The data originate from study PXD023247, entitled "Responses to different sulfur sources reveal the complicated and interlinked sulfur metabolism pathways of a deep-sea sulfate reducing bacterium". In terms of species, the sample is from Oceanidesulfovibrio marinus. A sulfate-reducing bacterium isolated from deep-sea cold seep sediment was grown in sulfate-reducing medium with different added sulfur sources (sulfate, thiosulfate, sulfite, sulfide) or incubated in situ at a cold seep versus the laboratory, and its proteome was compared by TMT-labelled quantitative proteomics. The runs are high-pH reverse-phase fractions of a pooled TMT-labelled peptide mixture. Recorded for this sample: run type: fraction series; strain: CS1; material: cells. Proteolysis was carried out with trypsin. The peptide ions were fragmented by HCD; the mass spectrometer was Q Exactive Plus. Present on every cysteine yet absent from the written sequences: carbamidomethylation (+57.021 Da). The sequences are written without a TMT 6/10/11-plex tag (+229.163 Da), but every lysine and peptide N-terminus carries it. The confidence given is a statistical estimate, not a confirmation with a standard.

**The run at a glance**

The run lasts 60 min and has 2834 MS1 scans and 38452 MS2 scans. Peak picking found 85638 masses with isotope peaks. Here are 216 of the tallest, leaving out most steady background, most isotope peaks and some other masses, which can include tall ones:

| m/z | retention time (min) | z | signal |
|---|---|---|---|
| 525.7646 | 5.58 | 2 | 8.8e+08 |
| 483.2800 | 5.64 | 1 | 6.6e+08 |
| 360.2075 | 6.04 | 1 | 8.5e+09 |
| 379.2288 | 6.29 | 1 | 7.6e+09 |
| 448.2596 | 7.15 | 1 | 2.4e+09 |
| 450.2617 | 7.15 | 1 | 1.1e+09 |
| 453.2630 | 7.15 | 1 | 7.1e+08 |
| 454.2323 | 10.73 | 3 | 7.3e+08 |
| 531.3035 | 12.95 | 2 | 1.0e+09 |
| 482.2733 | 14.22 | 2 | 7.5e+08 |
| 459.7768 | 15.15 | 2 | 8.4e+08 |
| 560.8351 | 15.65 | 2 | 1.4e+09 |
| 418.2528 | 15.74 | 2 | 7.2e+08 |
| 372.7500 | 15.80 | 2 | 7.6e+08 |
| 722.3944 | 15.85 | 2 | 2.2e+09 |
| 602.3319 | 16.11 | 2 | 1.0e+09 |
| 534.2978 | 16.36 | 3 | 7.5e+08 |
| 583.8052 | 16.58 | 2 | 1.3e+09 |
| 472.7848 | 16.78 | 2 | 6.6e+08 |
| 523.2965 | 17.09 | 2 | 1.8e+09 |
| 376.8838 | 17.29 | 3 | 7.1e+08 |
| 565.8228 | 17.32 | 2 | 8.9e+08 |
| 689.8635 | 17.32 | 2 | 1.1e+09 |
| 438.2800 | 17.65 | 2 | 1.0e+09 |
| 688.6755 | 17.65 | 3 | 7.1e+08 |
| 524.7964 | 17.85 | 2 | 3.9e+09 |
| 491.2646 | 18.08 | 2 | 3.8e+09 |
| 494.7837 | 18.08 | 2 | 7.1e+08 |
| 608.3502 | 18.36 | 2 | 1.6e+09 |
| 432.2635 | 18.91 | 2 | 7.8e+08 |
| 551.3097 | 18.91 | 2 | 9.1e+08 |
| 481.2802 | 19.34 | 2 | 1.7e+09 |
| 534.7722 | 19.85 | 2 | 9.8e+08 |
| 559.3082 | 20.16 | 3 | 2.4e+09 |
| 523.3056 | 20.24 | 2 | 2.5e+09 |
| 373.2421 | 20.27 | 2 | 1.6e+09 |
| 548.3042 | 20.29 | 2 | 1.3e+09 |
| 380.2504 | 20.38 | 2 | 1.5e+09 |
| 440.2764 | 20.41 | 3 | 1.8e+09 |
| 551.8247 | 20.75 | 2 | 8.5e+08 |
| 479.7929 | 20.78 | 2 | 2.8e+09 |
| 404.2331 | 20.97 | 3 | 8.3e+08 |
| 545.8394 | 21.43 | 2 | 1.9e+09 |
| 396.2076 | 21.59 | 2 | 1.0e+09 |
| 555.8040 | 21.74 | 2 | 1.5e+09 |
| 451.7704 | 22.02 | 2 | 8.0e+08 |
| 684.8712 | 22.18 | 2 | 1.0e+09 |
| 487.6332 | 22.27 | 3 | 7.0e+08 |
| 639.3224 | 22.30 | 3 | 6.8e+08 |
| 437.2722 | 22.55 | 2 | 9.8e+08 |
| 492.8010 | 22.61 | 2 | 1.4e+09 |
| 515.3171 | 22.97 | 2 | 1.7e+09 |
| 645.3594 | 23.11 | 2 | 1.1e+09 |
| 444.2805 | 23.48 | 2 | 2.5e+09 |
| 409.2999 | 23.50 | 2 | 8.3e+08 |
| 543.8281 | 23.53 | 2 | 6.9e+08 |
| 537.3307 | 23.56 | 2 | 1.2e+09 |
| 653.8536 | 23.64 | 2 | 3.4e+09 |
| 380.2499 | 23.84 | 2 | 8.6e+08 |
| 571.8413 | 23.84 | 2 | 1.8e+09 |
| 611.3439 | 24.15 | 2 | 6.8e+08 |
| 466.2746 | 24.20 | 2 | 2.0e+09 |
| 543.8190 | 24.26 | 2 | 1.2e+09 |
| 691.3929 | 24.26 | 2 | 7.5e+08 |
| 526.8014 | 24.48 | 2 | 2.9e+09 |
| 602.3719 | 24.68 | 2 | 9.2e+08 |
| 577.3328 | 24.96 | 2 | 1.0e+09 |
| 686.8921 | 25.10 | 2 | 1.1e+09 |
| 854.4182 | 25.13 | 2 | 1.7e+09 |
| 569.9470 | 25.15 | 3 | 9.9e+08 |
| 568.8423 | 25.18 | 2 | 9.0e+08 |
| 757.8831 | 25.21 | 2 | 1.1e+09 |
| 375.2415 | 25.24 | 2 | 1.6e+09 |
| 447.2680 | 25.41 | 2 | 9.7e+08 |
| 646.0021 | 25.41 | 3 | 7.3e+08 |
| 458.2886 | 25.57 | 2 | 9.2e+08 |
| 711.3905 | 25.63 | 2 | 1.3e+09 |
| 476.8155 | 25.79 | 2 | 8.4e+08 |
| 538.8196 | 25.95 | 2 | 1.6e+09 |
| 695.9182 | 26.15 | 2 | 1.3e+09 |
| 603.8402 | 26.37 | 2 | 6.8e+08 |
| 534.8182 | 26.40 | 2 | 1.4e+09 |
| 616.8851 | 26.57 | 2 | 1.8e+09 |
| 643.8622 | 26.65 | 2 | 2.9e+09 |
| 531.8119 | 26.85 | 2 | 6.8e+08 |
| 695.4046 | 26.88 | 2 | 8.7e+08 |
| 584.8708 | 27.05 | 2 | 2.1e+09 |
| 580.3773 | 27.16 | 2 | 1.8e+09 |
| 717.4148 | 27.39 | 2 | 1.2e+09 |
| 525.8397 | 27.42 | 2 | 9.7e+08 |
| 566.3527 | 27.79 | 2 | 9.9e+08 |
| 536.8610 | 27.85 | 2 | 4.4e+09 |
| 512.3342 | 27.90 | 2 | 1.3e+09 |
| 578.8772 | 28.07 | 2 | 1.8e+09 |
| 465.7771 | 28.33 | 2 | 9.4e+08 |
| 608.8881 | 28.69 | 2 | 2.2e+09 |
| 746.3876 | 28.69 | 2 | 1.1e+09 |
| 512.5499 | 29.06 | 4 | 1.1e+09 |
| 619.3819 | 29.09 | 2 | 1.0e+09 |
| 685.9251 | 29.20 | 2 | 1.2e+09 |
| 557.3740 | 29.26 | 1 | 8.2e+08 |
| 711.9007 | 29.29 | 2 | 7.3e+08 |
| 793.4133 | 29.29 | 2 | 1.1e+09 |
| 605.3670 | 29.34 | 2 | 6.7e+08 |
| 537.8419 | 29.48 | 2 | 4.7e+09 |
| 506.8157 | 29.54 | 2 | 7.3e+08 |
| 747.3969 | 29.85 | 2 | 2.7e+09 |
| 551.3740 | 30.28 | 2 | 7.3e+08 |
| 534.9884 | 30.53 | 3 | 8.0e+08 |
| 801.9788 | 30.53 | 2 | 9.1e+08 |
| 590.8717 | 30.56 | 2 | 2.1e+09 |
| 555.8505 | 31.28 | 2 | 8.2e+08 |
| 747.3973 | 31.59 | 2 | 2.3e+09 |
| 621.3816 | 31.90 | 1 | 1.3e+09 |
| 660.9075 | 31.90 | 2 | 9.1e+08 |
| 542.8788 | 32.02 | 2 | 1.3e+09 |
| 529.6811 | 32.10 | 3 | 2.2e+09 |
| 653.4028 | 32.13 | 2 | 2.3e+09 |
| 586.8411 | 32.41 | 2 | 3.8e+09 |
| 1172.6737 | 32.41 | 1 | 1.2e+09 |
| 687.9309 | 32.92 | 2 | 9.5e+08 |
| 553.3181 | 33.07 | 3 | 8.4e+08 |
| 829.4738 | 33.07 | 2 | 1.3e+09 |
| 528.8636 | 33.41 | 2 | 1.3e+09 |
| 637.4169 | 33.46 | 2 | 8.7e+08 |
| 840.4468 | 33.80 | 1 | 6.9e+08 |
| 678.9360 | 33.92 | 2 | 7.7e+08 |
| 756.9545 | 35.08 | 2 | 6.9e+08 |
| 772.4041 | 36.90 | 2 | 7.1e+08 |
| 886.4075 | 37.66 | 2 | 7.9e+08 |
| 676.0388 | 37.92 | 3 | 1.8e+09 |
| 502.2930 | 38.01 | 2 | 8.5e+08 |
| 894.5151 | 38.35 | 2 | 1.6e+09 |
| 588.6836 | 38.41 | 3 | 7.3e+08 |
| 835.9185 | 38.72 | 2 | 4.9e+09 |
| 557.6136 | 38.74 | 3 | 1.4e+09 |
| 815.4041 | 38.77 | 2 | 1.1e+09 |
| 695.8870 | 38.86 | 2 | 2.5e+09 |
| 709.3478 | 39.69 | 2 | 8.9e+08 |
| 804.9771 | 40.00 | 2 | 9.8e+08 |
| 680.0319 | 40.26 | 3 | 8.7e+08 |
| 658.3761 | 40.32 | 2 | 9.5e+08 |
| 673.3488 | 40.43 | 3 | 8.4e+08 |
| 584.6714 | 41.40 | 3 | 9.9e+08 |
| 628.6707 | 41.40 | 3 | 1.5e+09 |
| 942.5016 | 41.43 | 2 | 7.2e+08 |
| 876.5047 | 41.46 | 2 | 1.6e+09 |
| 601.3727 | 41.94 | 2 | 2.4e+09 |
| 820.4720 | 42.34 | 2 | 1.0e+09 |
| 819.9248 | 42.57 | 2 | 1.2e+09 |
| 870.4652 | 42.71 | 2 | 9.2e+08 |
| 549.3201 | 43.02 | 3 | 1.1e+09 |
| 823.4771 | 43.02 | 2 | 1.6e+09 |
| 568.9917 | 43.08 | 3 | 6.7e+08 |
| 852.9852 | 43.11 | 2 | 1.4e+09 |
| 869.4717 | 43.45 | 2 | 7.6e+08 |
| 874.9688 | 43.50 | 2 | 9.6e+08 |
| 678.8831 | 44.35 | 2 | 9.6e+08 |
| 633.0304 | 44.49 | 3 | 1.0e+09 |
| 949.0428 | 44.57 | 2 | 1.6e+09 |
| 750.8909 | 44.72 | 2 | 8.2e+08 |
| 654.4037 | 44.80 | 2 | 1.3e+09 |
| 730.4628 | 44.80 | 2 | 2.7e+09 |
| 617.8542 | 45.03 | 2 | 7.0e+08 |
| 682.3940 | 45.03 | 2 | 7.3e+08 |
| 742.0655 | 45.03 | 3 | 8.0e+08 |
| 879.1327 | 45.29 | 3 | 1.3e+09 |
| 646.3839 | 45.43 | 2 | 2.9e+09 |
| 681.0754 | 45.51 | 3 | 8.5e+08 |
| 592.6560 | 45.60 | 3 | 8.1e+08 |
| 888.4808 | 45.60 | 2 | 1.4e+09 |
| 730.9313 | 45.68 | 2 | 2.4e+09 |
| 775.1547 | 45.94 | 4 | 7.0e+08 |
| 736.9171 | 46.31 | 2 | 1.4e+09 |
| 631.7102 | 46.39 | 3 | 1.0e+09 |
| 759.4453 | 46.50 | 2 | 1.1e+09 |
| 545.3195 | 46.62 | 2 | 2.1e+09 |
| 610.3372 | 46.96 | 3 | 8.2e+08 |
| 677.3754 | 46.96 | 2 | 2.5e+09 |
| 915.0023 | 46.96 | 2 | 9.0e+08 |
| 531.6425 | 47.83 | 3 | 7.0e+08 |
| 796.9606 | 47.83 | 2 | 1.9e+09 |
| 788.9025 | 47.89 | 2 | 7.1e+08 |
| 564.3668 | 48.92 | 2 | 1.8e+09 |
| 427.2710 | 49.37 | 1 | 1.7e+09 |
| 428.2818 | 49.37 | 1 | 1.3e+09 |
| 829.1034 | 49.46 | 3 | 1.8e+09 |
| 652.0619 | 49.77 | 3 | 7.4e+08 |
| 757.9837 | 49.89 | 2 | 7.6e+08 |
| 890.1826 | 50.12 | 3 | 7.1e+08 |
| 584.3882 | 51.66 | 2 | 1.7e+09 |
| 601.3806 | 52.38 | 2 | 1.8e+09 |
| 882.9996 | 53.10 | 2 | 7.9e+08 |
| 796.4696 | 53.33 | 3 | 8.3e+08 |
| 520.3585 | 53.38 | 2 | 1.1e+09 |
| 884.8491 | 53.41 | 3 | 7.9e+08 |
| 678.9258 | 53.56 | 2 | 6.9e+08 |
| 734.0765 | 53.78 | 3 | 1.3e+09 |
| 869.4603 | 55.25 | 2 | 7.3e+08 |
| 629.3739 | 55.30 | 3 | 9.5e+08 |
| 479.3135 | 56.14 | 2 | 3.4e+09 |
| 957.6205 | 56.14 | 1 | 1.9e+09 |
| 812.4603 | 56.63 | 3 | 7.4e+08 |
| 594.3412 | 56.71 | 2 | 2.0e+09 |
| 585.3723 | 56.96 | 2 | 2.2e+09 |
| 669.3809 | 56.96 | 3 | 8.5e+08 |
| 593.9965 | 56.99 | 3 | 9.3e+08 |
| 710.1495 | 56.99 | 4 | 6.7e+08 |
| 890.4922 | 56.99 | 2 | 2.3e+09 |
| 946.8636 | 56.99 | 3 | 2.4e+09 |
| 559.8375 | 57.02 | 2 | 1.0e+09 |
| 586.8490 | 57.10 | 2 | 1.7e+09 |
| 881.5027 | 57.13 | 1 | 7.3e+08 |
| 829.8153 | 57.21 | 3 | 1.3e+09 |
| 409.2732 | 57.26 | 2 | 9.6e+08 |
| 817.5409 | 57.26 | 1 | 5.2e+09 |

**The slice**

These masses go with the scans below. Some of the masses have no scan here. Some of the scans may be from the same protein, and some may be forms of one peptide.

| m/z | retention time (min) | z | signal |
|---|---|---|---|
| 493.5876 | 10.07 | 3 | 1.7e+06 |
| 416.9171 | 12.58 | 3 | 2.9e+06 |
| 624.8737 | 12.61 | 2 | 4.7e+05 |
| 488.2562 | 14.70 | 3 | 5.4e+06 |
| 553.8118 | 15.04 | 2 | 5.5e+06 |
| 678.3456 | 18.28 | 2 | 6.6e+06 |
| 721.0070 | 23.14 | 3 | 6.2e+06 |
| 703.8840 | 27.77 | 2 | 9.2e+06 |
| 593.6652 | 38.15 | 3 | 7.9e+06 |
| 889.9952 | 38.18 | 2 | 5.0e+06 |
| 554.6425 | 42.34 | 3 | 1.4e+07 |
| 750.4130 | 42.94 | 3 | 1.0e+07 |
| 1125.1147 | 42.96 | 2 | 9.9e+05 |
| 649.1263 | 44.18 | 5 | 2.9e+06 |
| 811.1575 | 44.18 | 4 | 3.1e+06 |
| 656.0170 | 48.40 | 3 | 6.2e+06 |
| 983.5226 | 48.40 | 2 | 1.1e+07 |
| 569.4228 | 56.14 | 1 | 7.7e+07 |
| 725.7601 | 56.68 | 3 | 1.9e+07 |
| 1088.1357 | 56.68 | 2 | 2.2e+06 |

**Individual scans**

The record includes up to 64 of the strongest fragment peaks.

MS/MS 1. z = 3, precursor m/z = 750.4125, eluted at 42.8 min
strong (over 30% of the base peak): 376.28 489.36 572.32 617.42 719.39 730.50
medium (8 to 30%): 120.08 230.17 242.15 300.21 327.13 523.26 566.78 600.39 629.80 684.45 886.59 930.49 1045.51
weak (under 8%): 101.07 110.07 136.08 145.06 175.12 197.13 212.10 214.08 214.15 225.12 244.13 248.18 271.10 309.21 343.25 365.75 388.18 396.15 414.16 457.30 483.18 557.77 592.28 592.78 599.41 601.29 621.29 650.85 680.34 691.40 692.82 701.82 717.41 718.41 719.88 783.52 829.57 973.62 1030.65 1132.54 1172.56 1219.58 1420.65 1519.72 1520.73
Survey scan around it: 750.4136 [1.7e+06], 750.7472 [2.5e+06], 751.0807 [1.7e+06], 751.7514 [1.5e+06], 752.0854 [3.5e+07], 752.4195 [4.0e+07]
Best candidate: INDFPNDSSGSGVIQIK [0.99]
Annotation: 101.07 (Q immonium), 120.08 (F immonium), 145.06 (int(SG)), 212.10 (int(PN)), 214.15 (int(IQ-28)), 230.17 (cleaved tag), 242.15 (int(IQ)), 244.13 (int(SGV)), 309.21 (y3^2+), 327.13 (int(PND)), 343.25 (b1), 365.75 (y4^2+), 376.28 (y1), 414.16 (int(PNDS)), 457.30 (b2), 489.36 (y2), 572.32 (b3), 599.41 (y3-18), 600.39 (y3-17), 617.42 (y3), 691.40 (a4), 719.39 (b4), 730.50 (y4), 829.57 (y5), 886.59 (y6), 930.49 (b6), 973.62 (y7), 1030.65 (y8), 1045.51 (b7), 1132.54 (b8), 1219.58 (b9), 1420.65 (b12), 1519.72 (b13), 1520.73 (b13 isotope)

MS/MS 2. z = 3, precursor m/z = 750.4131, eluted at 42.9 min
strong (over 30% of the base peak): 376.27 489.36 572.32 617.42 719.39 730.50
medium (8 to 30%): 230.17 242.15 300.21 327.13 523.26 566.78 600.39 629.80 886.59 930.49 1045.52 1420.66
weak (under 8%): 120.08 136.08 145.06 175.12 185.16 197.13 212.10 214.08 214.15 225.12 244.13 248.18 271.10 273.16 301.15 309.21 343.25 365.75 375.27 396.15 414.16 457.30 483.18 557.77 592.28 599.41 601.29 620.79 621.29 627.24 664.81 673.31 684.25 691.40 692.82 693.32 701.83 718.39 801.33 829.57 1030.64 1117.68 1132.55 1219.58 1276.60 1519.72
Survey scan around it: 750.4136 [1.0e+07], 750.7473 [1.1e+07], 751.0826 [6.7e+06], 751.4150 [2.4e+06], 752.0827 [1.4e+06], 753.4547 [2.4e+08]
The same precursor as scan 1 and at about the same time. The peaks in common include that scan's y2, y3, y3^2+, y4, y4^2+, y5, y6 and y8.
Best candidate: INDFPNDSSGSGVIQIK [0.99]
Annotation: 120.08 (F immonium), 145.06 (int(SG)), 212.10 (int(PN)), 214.15 (int(IQ-28)), 230.17 (cleaved tag), 242.15 (int(IQ)), 244.13 (int(SGV)), 301.15 (int(GSGV)), 309.21 (y3^2+), 327.13 (int(PND)), 343.25 (b1), 365.75 (y4^2+), 376.27 (y1), 414.16 (int(PNDS)), 457.30 (b2), 489.36 (y2), 572.32 (b3), 599.41 (y3-18), 600.39 (y3-17), 617.42 (y3), 691.40 (a4), 719.39 (b4), 730.50 (y4), 829.57 (y5), 886.59 (y6), 930.49 (b6), 1030.64 (y8), 1045.52 (b7), 1117.68 (y9), 1132.55 (b8), 1219.58 (b9), 1276.60 (b10), 1420.66 (b12), 1519.72 (b13)

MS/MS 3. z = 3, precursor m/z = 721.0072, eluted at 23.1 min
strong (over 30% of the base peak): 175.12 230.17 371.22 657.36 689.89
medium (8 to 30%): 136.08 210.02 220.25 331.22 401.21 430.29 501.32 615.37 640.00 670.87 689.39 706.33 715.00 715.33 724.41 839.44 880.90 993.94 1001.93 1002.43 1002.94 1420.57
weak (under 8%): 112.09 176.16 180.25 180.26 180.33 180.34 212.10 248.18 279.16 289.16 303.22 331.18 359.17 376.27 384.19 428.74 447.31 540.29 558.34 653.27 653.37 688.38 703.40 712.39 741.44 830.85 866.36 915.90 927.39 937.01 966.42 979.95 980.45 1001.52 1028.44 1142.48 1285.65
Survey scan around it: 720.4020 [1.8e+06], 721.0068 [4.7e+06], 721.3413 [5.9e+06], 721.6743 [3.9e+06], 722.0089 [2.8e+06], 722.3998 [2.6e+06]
Best candidate: unknown

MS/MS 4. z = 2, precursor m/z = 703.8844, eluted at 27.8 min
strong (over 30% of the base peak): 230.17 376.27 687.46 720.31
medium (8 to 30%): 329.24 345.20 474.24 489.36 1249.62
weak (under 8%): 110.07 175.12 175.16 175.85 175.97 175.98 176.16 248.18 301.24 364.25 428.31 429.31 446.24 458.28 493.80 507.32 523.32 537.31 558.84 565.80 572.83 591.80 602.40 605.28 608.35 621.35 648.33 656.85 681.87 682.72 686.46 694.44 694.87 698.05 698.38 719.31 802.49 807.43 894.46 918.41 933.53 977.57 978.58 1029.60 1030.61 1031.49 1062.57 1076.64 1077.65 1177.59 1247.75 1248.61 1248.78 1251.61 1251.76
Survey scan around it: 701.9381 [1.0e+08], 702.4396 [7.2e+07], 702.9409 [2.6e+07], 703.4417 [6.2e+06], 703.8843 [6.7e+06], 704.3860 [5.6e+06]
Best candidate: DEMDPTLK [0.99]
Annotation: 230.17 (cleaved tag), 345.20 (b1), 376.27 (y1), 446.24 (a2), 474.24 (b2), 489.36 (y2), 605.28 (b3), 687.46 (y4), 694.87 (prec-18^2+), 720.31 (b4), 802.49 (y5), 918.41 (b6), 933.53 (y6), 1031.49 (b7), 1062.57 (y7)

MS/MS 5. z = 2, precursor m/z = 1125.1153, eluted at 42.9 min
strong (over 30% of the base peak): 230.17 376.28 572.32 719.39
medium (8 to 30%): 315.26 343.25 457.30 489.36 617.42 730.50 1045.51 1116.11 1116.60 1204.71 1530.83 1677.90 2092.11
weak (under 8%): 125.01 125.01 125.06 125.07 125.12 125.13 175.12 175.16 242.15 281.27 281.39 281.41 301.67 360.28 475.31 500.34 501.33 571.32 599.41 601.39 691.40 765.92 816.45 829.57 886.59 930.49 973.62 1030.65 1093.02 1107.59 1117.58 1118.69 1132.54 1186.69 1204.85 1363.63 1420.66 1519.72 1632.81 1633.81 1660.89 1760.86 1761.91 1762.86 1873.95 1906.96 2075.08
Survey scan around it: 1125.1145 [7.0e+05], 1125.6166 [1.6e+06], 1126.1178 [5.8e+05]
The same neutral mass as scan 1, in a different charge state and at about the same time. Recurring here: that scan's y1, y2, y3, y4, y5, y6, y7 and y8.
Best candidate: INDFPNDSSGSGVIQIK [0.99]
Annotation: 230.17 (cleaved tag), 242.15 (int(IQ)), 315.26 (a1), 343.25 (b1), 376.28 (y1), 457.30 (b2), 489.36 (y2), 572.32 (b3), 599.41 (y3-18), 617.42 (y3), 691.40 (a4), 719.39 (b4), 730.50 (y4), 765.92 (y13^2+), 816.45 (b5), 829.57 (y5), 886.59 (y6), 930.49 (b6), 973.62 (y7), 1030.65 (y8), 1045.51 (b7), 1116.11 (prec-18^2+), 1116.60 (prec-17^2+), 1132.54 (b8), 1186.69 (y10-18), 1204.71 (y10), 1363.63 (b11), 1420.66 (b12), 1519.72 (b13), 1530.83 (y13), 1632.81 (b14), 1633.81 (b14 isotope), 1677.90 (y14), 1760.86 (b15), 1873.95 (b16), 1906.96 (y16)

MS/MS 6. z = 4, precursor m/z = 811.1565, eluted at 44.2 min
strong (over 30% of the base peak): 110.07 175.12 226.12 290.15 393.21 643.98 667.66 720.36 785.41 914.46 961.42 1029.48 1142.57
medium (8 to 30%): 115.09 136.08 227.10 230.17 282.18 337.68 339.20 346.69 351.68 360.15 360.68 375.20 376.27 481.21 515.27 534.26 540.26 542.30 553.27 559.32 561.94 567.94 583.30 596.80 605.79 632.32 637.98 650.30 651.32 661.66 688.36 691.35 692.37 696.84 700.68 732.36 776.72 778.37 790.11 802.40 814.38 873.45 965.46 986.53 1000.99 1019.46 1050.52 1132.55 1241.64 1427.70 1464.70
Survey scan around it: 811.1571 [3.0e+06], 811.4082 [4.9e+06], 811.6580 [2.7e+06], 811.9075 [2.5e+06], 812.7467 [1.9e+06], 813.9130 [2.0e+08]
Best candidate: EHSHPFDIAEAHTLDAVLDEPEALAER [0.99]
Annotation: 110.07 (H immonium), 175.12 (y1), 227.10 (int(EP)), 230.17 (cleaved tag), 351.68 (b4-18^2+), 360.15 (int(PFD)), 360.68 (b4^2+), 375.20 (y3), 393.21 (y7^2+), 534.26 (b12^3+), 540.26 (b7^2+), 542.30 (y5-17), 559.32 (y5), 567.94 (b13^3+), 583.30 (b3), 596.80 (b8^2+), 632.32 (b9^2+), 643.98 (b15^3+), 667.66 (b16^3+), 688.36 (y6), 692.37 (a4), 696.84 (b10^2+), 700.68 (b17^3+), 720.36 (b4), 732.36 (b11^2+), 776.72 (b19^3+), 785.41 (y7), 914.46 (y8), 965.46 (b15^2+), 1000.99 (b16^2+), 1029.48 (y9), 1050.52 (b17^2+), 1142.57 (y10), 1241.64 (y11), 1427.70 (y13)

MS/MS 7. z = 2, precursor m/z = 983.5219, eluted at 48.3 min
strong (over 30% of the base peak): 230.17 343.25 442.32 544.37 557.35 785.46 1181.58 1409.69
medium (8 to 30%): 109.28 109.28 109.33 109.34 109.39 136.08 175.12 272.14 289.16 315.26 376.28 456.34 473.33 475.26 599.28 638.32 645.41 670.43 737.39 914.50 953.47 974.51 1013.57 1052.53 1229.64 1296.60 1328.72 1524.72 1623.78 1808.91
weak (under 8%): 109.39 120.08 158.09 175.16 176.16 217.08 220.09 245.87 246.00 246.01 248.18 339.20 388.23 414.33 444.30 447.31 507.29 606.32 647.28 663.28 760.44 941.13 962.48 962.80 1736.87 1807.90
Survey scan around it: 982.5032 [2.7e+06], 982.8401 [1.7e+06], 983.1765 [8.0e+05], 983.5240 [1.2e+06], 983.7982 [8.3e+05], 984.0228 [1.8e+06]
Best candidate: LVDIDEVSEVYSVGGR [0.99]
Annotation: 136.08 (Y immonium), 158.09 (y1-17), 175.12 (y1), 217.08 (int(SE)), 230.17 (cleaved tag), 272.14 (y3-17), 289.16 (y3), 315.26 (a1), 343.25 (b1), 388.23 (y4), 414.33 (a2), 442.32 (b2), 475.26 (y5), 557.35 (b3), 638.32 (y6), 670.43 (b4), 737.39 (y7), 785.46 (b5), 914.50 (b6), 953.47 (y9), 974.51 (prec-18^2+), 1013.57 (b7), 1052.53 (y10), 1181.58 (y11), 1229.64 (b9), 1296.60 (y12), 1328.72 (b10), 1409.69 (y13), 1524.72 (y14), 1623.78 (y15)

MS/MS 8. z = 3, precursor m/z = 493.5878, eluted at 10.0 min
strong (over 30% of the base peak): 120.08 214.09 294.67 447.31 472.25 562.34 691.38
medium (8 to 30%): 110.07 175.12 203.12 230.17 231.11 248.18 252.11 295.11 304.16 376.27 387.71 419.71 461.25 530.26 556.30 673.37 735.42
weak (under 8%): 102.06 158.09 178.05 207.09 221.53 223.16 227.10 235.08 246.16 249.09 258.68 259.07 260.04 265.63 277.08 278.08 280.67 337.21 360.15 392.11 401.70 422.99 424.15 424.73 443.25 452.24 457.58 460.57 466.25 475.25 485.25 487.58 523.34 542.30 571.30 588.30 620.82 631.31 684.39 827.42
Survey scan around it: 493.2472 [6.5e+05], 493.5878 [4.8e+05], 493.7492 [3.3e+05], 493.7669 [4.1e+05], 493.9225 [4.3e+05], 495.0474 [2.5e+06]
Best candidate: RSDLM[Oxidation]TPEER [0.99]
Annotation: 102.06 (E immonium), 158.09 (y1-17), 175.12 (y1), 230.17 (cleaved tag), 265.63 (y4^2+), 294.67 (b3^2+), 304.16 (y2), 424.73 (b5^2+), 466.25 (b6-18^2+), 472.25 (prec-64^3+), 475.25 (b6^2+), 487.58 (prec-18^3+), 530.26 (y4), 571.30 (b3-17), 588.30 (b8^2+), 631.31 (y5), 684.39 (b4-17), 827.42 (y7-64)

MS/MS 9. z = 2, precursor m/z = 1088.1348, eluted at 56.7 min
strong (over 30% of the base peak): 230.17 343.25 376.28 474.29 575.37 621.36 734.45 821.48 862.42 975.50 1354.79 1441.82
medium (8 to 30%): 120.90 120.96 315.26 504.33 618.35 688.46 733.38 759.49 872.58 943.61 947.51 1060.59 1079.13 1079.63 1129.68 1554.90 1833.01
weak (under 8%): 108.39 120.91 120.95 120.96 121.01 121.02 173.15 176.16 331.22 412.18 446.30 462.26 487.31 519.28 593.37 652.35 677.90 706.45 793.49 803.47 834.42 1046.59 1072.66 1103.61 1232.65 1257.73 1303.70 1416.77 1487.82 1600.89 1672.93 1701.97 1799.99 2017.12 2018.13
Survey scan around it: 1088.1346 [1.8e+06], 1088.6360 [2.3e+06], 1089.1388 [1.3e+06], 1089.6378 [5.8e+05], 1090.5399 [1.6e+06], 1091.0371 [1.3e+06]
Best candidate: IMFLSPQGEALALAQK [0.99]
Annotation: 230.17 (cleaved tag), 315.26 (a1), 343.25 (b1), 376.28 (y1), 412.18 (int(PQGE)), 446.30 (a2), 474.29 (b2), 487.31 (y2-17), 504.33 (y2), 575.37 (y3), 593.37 (a3), 621.36 (b3), 677.90 (y11^2+), 688.46 (y4), 706.45 (a4), 734.45 (b4), 759.49 (y5), 793.49 (a5), 803.47 (b5-18), 821.48 (b5), 872.58 (y6), 943.61 (y7), 1046.59 (b7), 1072.66 (y8), 1079.13 (prec-18^2+), 1079.63 (prec-17^2+), 1103.61 (b8), 1129.68 (y9), 1232.65 (b9), 1257.73 (y10), 1303.70 (b10), 1354.79 (y11), 1416.77 (b11), 1441.82 (y12), 1487.82 (b12), 1554.90 (y13), 1600.89 (b13), 1701.97 (y14), 1799.99 (b15), 1833.01 (y15)

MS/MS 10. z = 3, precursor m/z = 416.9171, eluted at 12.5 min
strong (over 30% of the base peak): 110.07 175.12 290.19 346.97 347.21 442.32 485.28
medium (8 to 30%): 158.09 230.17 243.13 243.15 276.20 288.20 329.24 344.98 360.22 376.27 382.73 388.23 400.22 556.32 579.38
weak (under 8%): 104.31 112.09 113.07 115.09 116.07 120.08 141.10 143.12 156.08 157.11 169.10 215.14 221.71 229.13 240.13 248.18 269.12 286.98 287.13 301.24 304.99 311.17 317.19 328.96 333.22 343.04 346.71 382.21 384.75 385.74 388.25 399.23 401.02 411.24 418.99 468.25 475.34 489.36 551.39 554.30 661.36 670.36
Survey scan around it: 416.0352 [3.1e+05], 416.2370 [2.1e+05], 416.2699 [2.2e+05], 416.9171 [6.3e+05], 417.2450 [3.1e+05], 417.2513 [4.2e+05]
Best candidate: VLHNAPAAAR [0.99]
Annotation: 110.07 (H immonium), 112.09 (R-17 immonium), 141.10 (int(AP-28)), 157.11 (y1-18), 158.09 (y1-17), 169.10 (int(AP)), 175.12 (y1), 229.13 (y2-17), 230.17 (cleaved tag), 240.13 (int(APA)), 243.15 (y5^2+), 290.19 (b3^2+), 301.24 (a1), 311.17 (int(APAA)), 317.19 (y3), 329.24 (b1), 347.21 (b4^2+), 382.73 (b5^2+), 388.23 (y4), 411.24 (prec-17^3+), 442.32 (b2), 468.25 (y5-17), 485.28 (y5), 551.39 (a3), 556.32 (y6), 579.38 (b3), 670.36 (y7)

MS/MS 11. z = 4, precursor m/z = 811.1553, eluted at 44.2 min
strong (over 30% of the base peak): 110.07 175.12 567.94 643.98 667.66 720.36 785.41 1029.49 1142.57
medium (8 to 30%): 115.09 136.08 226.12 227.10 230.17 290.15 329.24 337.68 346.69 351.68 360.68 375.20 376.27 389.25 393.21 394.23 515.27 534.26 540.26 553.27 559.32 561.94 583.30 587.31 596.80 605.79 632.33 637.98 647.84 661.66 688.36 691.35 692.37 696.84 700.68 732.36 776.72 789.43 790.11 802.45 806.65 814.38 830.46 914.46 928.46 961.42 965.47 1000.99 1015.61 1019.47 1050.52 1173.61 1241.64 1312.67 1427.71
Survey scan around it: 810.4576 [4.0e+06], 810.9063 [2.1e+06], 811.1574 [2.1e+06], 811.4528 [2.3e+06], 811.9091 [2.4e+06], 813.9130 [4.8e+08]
Same precursor as scan 6 and at about the same time. Shared peaks include that scan's y6, y7, y7^2+, y8, y9, y10, y11 and y13.
Best candidate: EHSHPFDIAEAHTLDAVLDEPEALAER [0.99]
Annotation: 110.07 (H immonium), 175.12 (y1), 227.10 (int(EP)), 230.17 (cleaved tag), 351.68 (b4-18^2+), 360.68 (b4^2+), 375.20 (y3), 393.21 (y7^2+), 534.26 (b12^3+), 540.26 (b7^2+), 559.32 (y5), 567.94 (b13^3+), 583.30 (b3), 596.80 (b8^2+), 643.98 (b15^3+), 647.84 (y12-18^2+), 667.66 (b16^3+), 688.36 (y6), 692.37 (a4), 696.84 (b10^2+), 700.68 (b17^3+), 720.36 (b4), 732.36 (b11^2+), 776.72 (b19^3+), 785.41 (y7), 806.65 (prec-18^4+), 914.46 (y8), 965.47 (b15^2+), 1000.99 (b16^2+), 1029.49 (y9), 1050.52 (b17^2+), 1142.57 (y10), 1241.64 (y11), 1312.67 (y12), 1427.71 (y13)

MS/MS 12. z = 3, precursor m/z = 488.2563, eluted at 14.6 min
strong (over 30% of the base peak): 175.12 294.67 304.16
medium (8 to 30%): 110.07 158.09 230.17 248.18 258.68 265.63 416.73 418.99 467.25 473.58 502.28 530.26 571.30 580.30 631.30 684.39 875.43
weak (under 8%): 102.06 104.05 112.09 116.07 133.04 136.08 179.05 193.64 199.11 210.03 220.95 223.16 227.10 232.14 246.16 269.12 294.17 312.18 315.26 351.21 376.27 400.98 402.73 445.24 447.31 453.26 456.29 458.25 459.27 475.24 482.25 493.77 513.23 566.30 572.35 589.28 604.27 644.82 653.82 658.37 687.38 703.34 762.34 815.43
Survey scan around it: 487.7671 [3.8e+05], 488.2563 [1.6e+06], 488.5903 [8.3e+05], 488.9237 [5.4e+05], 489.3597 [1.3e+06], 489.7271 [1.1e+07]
Relative to scan 8, this peptide measures about 15.99 Da lighter. Shared peaks include scan 8's b3^2+, y1, y2, y4, y4^2+ and y5. Moved by the same mass, divided by the ion's charge: scan 8's b5^2+ to 416.73, b6^2+ to 467.25, b8^2+ to 580.30.
Best candidate: RSDLMTPEER [0.99]
Annotation: 102.06 (E immonium), 104.05 (M immonium), 112.09 (R-17 immonium), 158.09 (y1-17), 175.12 (y1), 193.64 (b1^2+), 199.11 (int(TP)), 227.10 (int(PE)), 230.17 (cleaved tag), 265.63 (y4^2+), 294.67 (b3^2+), 304.16 (y2), 351.21 (b4^2+), 416.73 (b5^2+), 458.25 (b6-18^2+), 467.25 (b6^2+), 482.25 (prec-18^3+), 513.23 (y4-17), 530.26 (y4), 571.30 (b3-17), 580.30 (b8^2+), 631.30 (y5), 644.82 (b9^2+), 684.39 (b4-17), 762.34 (y6), 815.43 (b5-17), 875.43 (y7)
Likely interfering peptide: SGQVGVVDEQGR (3+, m/z 487.26): 232.14 (y2), 502.28 (b3), 604.27 (y5), 658.37 (b5), 703.34 (y6)

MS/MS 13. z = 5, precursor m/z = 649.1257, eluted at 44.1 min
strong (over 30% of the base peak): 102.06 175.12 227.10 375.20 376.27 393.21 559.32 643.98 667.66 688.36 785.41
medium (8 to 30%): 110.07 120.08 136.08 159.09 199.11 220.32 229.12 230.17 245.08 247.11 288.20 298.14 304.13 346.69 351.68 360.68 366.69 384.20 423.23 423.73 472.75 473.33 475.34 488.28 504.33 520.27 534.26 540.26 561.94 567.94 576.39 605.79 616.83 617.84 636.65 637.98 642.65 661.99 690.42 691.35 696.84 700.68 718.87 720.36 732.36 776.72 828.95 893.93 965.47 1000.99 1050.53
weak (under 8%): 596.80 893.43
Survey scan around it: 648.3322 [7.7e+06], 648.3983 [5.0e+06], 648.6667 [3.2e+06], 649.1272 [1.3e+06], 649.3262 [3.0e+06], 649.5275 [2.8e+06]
The same neutral mass as scan 11, at another charge and at about the same time. The peaks in common include that scan's b17^3+, b19^3+, y1, y3, y5, y6, y7 and y7^2+.
Best candidate: EHSHPFDIAEAHTLDAVLDEPEALAER [0.99]
Annotation: 102.06 (E immonium), 110.07 (H immonium), 120.08 (F immonium), 175.12 (y1), 199.11 (int(EP-28)), 227.10 (int(EP)), 229.12 (int(DI)), 230.17 (cleaved tag), 245.08 (int(DE)), 298.14 (int(PEA)), 351.68 (b4-18^2+), 360.68 (b4^2+), 375.20 (y3), 384.20 (y7-18^2+), 393.21 (y7^2+), 488.28 (y4), 534.26 (b12^3+), 540.26 (b7^2+), 559.32 (y5), 567.94 (b13^3+), 596.80 (b8^2+), 643.98 (b15^3+), 667.66 (b16^3+), 688.36 (y6), 696.84 (b10^2+), 700.68 (b17^3+), 720.36 (b4), 732.36 (b11^2+), 776.72 (b19^3+), 785.41 (y7), 965.47 (b15^2+), 1000.99 (b16^2+), 1050.53 (b17^2+)

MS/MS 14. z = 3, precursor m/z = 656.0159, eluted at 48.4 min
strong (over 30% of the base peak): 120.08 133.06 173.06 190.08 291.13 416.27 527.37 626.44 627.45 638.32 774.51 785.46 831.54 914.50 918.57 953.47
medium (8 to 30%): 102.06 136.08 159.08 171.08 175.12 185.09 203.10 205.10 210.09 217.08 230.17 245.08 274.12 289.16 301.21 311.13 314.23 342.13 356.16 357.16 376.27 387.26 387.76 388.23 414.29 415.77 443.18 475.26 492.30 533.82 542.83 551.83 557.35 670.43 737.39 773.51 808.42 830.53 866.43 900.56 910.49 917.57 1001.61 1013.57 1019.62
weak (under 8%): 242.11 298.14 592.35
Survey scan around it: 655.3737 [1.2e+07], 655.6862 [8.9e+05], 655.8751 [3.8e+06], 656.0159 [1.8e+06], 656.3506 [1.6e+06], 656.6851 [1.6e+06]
The same neutral mass as scan 7, in a different charge state and at about the same time. Recurring here: scan 7's b7, y1, y3, y4, y5, y6, y7 and y9.
Best candidate: LVDIDEVSEVYSVGGR [0.99]
Annotation: 102.06 (E immonium), 136.08 (Y immonium), 175.12 (y1), 230.17 (cleaved tag), 289.16 (y3), 388.23 (y4), 475.26 (y5), 557.35 (b3), 638.32 (y6), 670.43 (b4), 737.39 (y7), 785.46 (b5), 866.43 (y8), 914.50 (b6), 953.47 (y9), 1013.57 (b7)

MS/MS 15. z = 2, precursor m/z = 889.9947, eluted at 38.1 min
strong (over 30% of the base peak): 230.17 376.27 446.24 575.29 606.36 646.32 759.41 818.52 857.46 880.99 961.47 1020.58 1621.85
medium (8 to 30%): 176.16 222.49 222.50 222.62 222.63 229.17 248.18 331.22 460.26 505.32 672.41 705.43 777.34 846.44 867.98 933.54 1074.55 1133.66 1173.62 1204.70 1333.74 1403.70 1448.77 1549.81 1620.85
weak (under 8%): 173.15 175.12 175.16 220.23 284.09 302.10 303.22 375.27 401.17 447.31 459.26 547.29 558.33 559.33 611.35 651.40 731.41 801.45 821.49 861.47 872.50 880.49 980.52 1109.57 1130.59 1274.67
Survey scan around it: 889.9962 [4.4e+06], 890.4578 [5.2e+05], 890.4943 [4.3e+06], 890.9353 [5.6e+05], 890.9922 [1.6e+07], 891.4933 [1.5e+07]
Best candidate: TN[Deamidated]EAISDIVTEK [0.99]
Annotation: 230.17 (cleaved tag), 303.22 (a1), 331.22 (b1), 376.27 (y1), 446.24 (b2), 505.32 (y2), 547.29 (a3), 558.33 (y8-18^2+), 575.29 (b3), 606.36 (y3), 646.32 (b4), 705.43 (y4), 731.41 (a5), 759.41 (b5), 818.52 (y5), 846.44 (b6), 880.99 (prec-18^2+), 933.54 (y6), 961.47 (b7), 1020.58 (y7), 1074.55 (b8), 1133.66 (y8), 1173.62 (b9), 1204.70 (y9), 1274.67 (b10), 1333.74 (y10), 1403.70 (b11), 1448.77 (y11)

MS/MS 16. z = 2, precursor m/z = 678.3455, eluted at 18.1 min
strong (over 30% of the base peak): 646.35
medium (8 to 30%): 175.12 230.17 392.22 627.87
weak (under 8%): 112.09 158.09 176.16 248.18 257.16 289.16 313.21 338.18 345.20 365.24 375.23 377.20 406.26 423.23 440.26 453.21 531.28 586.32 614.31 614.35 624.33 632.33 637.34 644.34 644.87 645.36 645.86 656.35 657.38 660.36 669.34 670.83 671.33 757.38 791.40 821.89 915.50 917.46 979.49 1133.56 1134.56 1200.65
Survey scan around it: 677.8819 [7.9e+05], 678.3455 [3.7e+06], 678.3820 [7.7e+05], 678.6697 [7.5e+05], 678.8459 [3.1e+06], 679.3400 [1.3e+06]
Best candidate: M[Oxidation]FAEQETVR [0.90]
Annotation: 112.09 (R-17 immonium), 158.09 (y1-17), 175.12 (y1), 230.17 (cleaved tag), 257.16 (y2-17), 375.23 (y3), 377.20 (b1), 632.33 (y5), 646.35 (prec-64^2+), 660.36 (b4-64), 669.34 (prec-18^2+), 917.46 (b6-64), 979.49 (y8)

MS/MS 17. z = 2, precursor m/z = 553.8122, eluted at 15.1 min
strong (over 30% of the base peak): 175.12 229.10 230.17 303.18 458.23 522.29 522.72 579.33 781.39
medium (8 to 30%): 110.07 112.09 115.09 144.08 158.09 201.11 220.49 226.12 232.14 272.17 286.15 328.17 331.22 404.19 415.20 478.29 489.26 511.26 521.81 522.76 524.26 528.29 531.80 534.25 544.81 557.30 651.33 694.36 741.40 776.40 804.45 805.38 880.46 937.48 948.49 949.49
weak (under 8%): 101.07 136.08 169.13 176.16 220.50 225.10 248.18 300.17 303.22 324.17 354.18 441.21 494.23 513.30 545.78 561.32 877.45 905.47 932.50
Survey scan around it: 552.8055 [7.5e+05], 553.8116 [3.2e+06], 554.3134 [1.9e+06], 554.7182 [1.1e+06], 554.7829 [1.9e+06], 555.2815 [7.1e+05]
Best candidate: TFTPQQR [0.98]
Annotation: 101.07 (Q immonium), 112.09 (R-17 immonium), 158.09 (y1-17), 175.12 (y1), 230.17 (cleaved tag), 286.15 (y2-17), 303.18 (y2), 303.22 (a1), 331.22 (b1), 354.18 (int(PQQ)), 478.29 (b2), 511.26 (y4-17), 528.29 (y4), 544.81 (prec-18^2+), 561.32 (b3-18), 579.33 (b3), 776.40 (y6), 804.45 (b5), 932.50 (b6)

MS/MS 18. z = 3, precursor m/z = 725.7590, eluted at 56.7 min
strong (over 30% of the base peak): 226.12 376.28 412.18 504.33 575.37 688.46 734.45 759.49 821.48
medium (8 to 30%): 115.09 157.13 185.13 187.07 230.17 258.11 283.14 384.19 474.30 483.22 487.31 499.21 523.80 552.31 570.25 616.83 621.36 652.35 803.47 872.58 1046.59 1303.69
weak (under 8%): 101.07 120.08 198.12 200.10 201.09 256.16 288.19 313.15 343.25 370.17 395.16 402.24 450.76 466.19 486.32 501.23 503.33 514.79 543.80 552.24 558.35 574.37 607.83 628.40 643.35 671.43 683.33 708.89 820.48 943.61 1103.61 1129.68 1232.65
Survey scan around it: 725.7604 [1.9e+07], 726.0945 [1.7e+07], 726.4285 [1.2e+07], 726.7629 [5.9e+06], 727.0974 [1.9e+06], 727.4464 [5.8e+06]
Same neutral mass as scan 9, at another charge and at about the same time. The peaks in common include that scan's y1, y2, y3, y4, y5, y6, y7 and y9.
Best candidate: IMFLSPQGEALALAQK [0.99]
Annotation: 101.07 (Q immonium), 120.08 (F immonium), 157.13 (int(AL-28)), 185.13 (int(AL)), 187.07 (int(GE)), 198.12 (int(PQ-28)), 200.10 (int(AQ)), 201.09 (int(EA)), 226.12 (int(PQ)), 230.17 (cleaved tag), 256.16 (int(ALA)), 258.11 (int(GEA)), 283.14 (int(PQG)), 288.19 (y3^2+), 313.15 (int(SPQ)), 343.25 (b1), 370.17 (int(SPQG)), 376.28 (y1), 412.18 (int(PQGE)), 474.30 (b2), 483.22 (int(PQGEA)), 486.32 (y2-18), 487.31 (y2-17), 504.33 (y2), 558.35 (y3-17), 575.37 (y3), 621.36 (b3), 671.43 (y4-17), 688.46 (y4), 734.45 (b4), 759.49 (y5), 803.47 (b5-18), 821.48 (b5), 872.58 (y6), 943.61 (y7), 1046.59 (b7), 1103.61 (b8), 1129.68 (y9), 1232.65 (b9), 1303.69 (b10)

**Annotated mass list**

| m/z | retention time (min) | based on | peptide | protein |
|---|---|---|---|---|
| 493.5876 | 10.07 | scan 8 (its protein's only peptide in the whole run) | RSDLM[Oxidation]TPEER | HD domain-containing protein (A0ABX6NJG6) (rests on one peptide) |
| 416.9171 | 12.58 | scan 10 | VLHNAPAAAR | Pyridine nucleotide-disulfide oxidoreductase (A0A6P1ZDZ0) |
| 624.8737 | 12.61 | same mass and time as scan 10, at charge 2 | VLHNAPAAAR | Pyridine nucleotide-disulfide oxidoreductase (A0A6P1ZDZ0) |
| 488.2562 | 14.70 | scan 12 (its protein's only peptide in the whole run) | RSDLMTPEER | HD domain-containing protein (A0ABX6NJG6) (rests on one peptide) |
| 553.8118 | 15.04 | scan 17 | TFTPQQR | Pyridine nucleotide-disulfide oxidoreductase (A0A6P1ZDZ0) |
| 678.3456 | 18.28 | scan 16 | M[Oxidation]FAEQETVR | Pyridine nucleotide-disulfide oxidoreductase (A0A6P1ZDZ0) |
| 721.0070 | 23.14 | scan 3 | unknown | - |
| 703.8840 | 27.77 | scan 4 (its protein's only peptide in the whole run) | DEMDPTLK | succinate dehydrogenase (A0A6P1ZE78) (rests on one peptide) |
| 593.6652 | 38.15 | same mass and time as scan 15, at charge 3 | TN[Deamidated]EAISDIVTEK | Lrp/AsnC family transcriptional regulator (A0A6P1ZI76) |
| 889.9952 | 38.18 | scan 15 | TN[Deamidated]EAISDIVTEK | Lrp/AsnC family transcriptional regulator (A0A6P1ZI76) |
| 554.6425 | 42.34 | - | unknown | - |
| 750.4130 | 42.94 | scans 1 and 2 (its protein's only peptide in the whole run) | INDFPNDSSGSGVIQIK | Flagellar hook-associated protein 2 (A0ABX6NHI2) (rests on one peptide) |
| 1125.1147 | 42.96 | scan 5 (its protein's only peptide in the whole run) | INDFPNDSSGSGVIQIK | Flagellar hook-associated protein 2 (A0ABX6NHI2) (rests on one peptide) |
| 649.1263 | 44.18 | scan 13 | EHSHPFDIAEAHTLDAVLDEPEALAER | truB |
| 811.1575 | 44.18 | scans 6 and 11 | EHSHPFDIAEAHTLDAVLDEPEALAER | truB |
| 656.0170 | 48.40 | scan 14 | LVDIDEVSEVYSVGGR | Lrp/AsnC family transcriptional regulator (A0A6P1ZI76) |
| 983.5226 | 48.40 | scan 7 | LVDIDEVSEVYSVGGR | Lrp/AsnC family transcriptional regulator (A0A6P1ZI76) |
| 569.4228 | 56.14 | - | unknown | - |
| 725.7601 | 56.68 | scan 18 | IMFLSPQGEALALAQK | truB |
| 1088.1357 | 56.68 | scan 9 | IMFLSPQGEALALAQK | truB |

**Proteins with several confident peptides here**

- Scans 6, 9, 11, 13 and 18: 2 peptides of tRNA pseudouridine synthase B (truB, A0ABX6NL40). These scans cover residues 199-225 and 270-285 of its 303 residues.
- Scans 7, 14 and 15: 2 peptides of Lrp/AsnC family transcriptional regulator (DQK91_05615, A0A6P1ZI76). These scans cover residues 22-37 and 48-59 of its 92 residues.
- Scans 10, 16 and 17: 3 peptides of Pyridine nucleotide-disulfide oxidoreductase (DQK91_19245, A0A6P1ZDZ0). These scans cover residues 227-235, 275-284 and 408-414 of its 466 residues.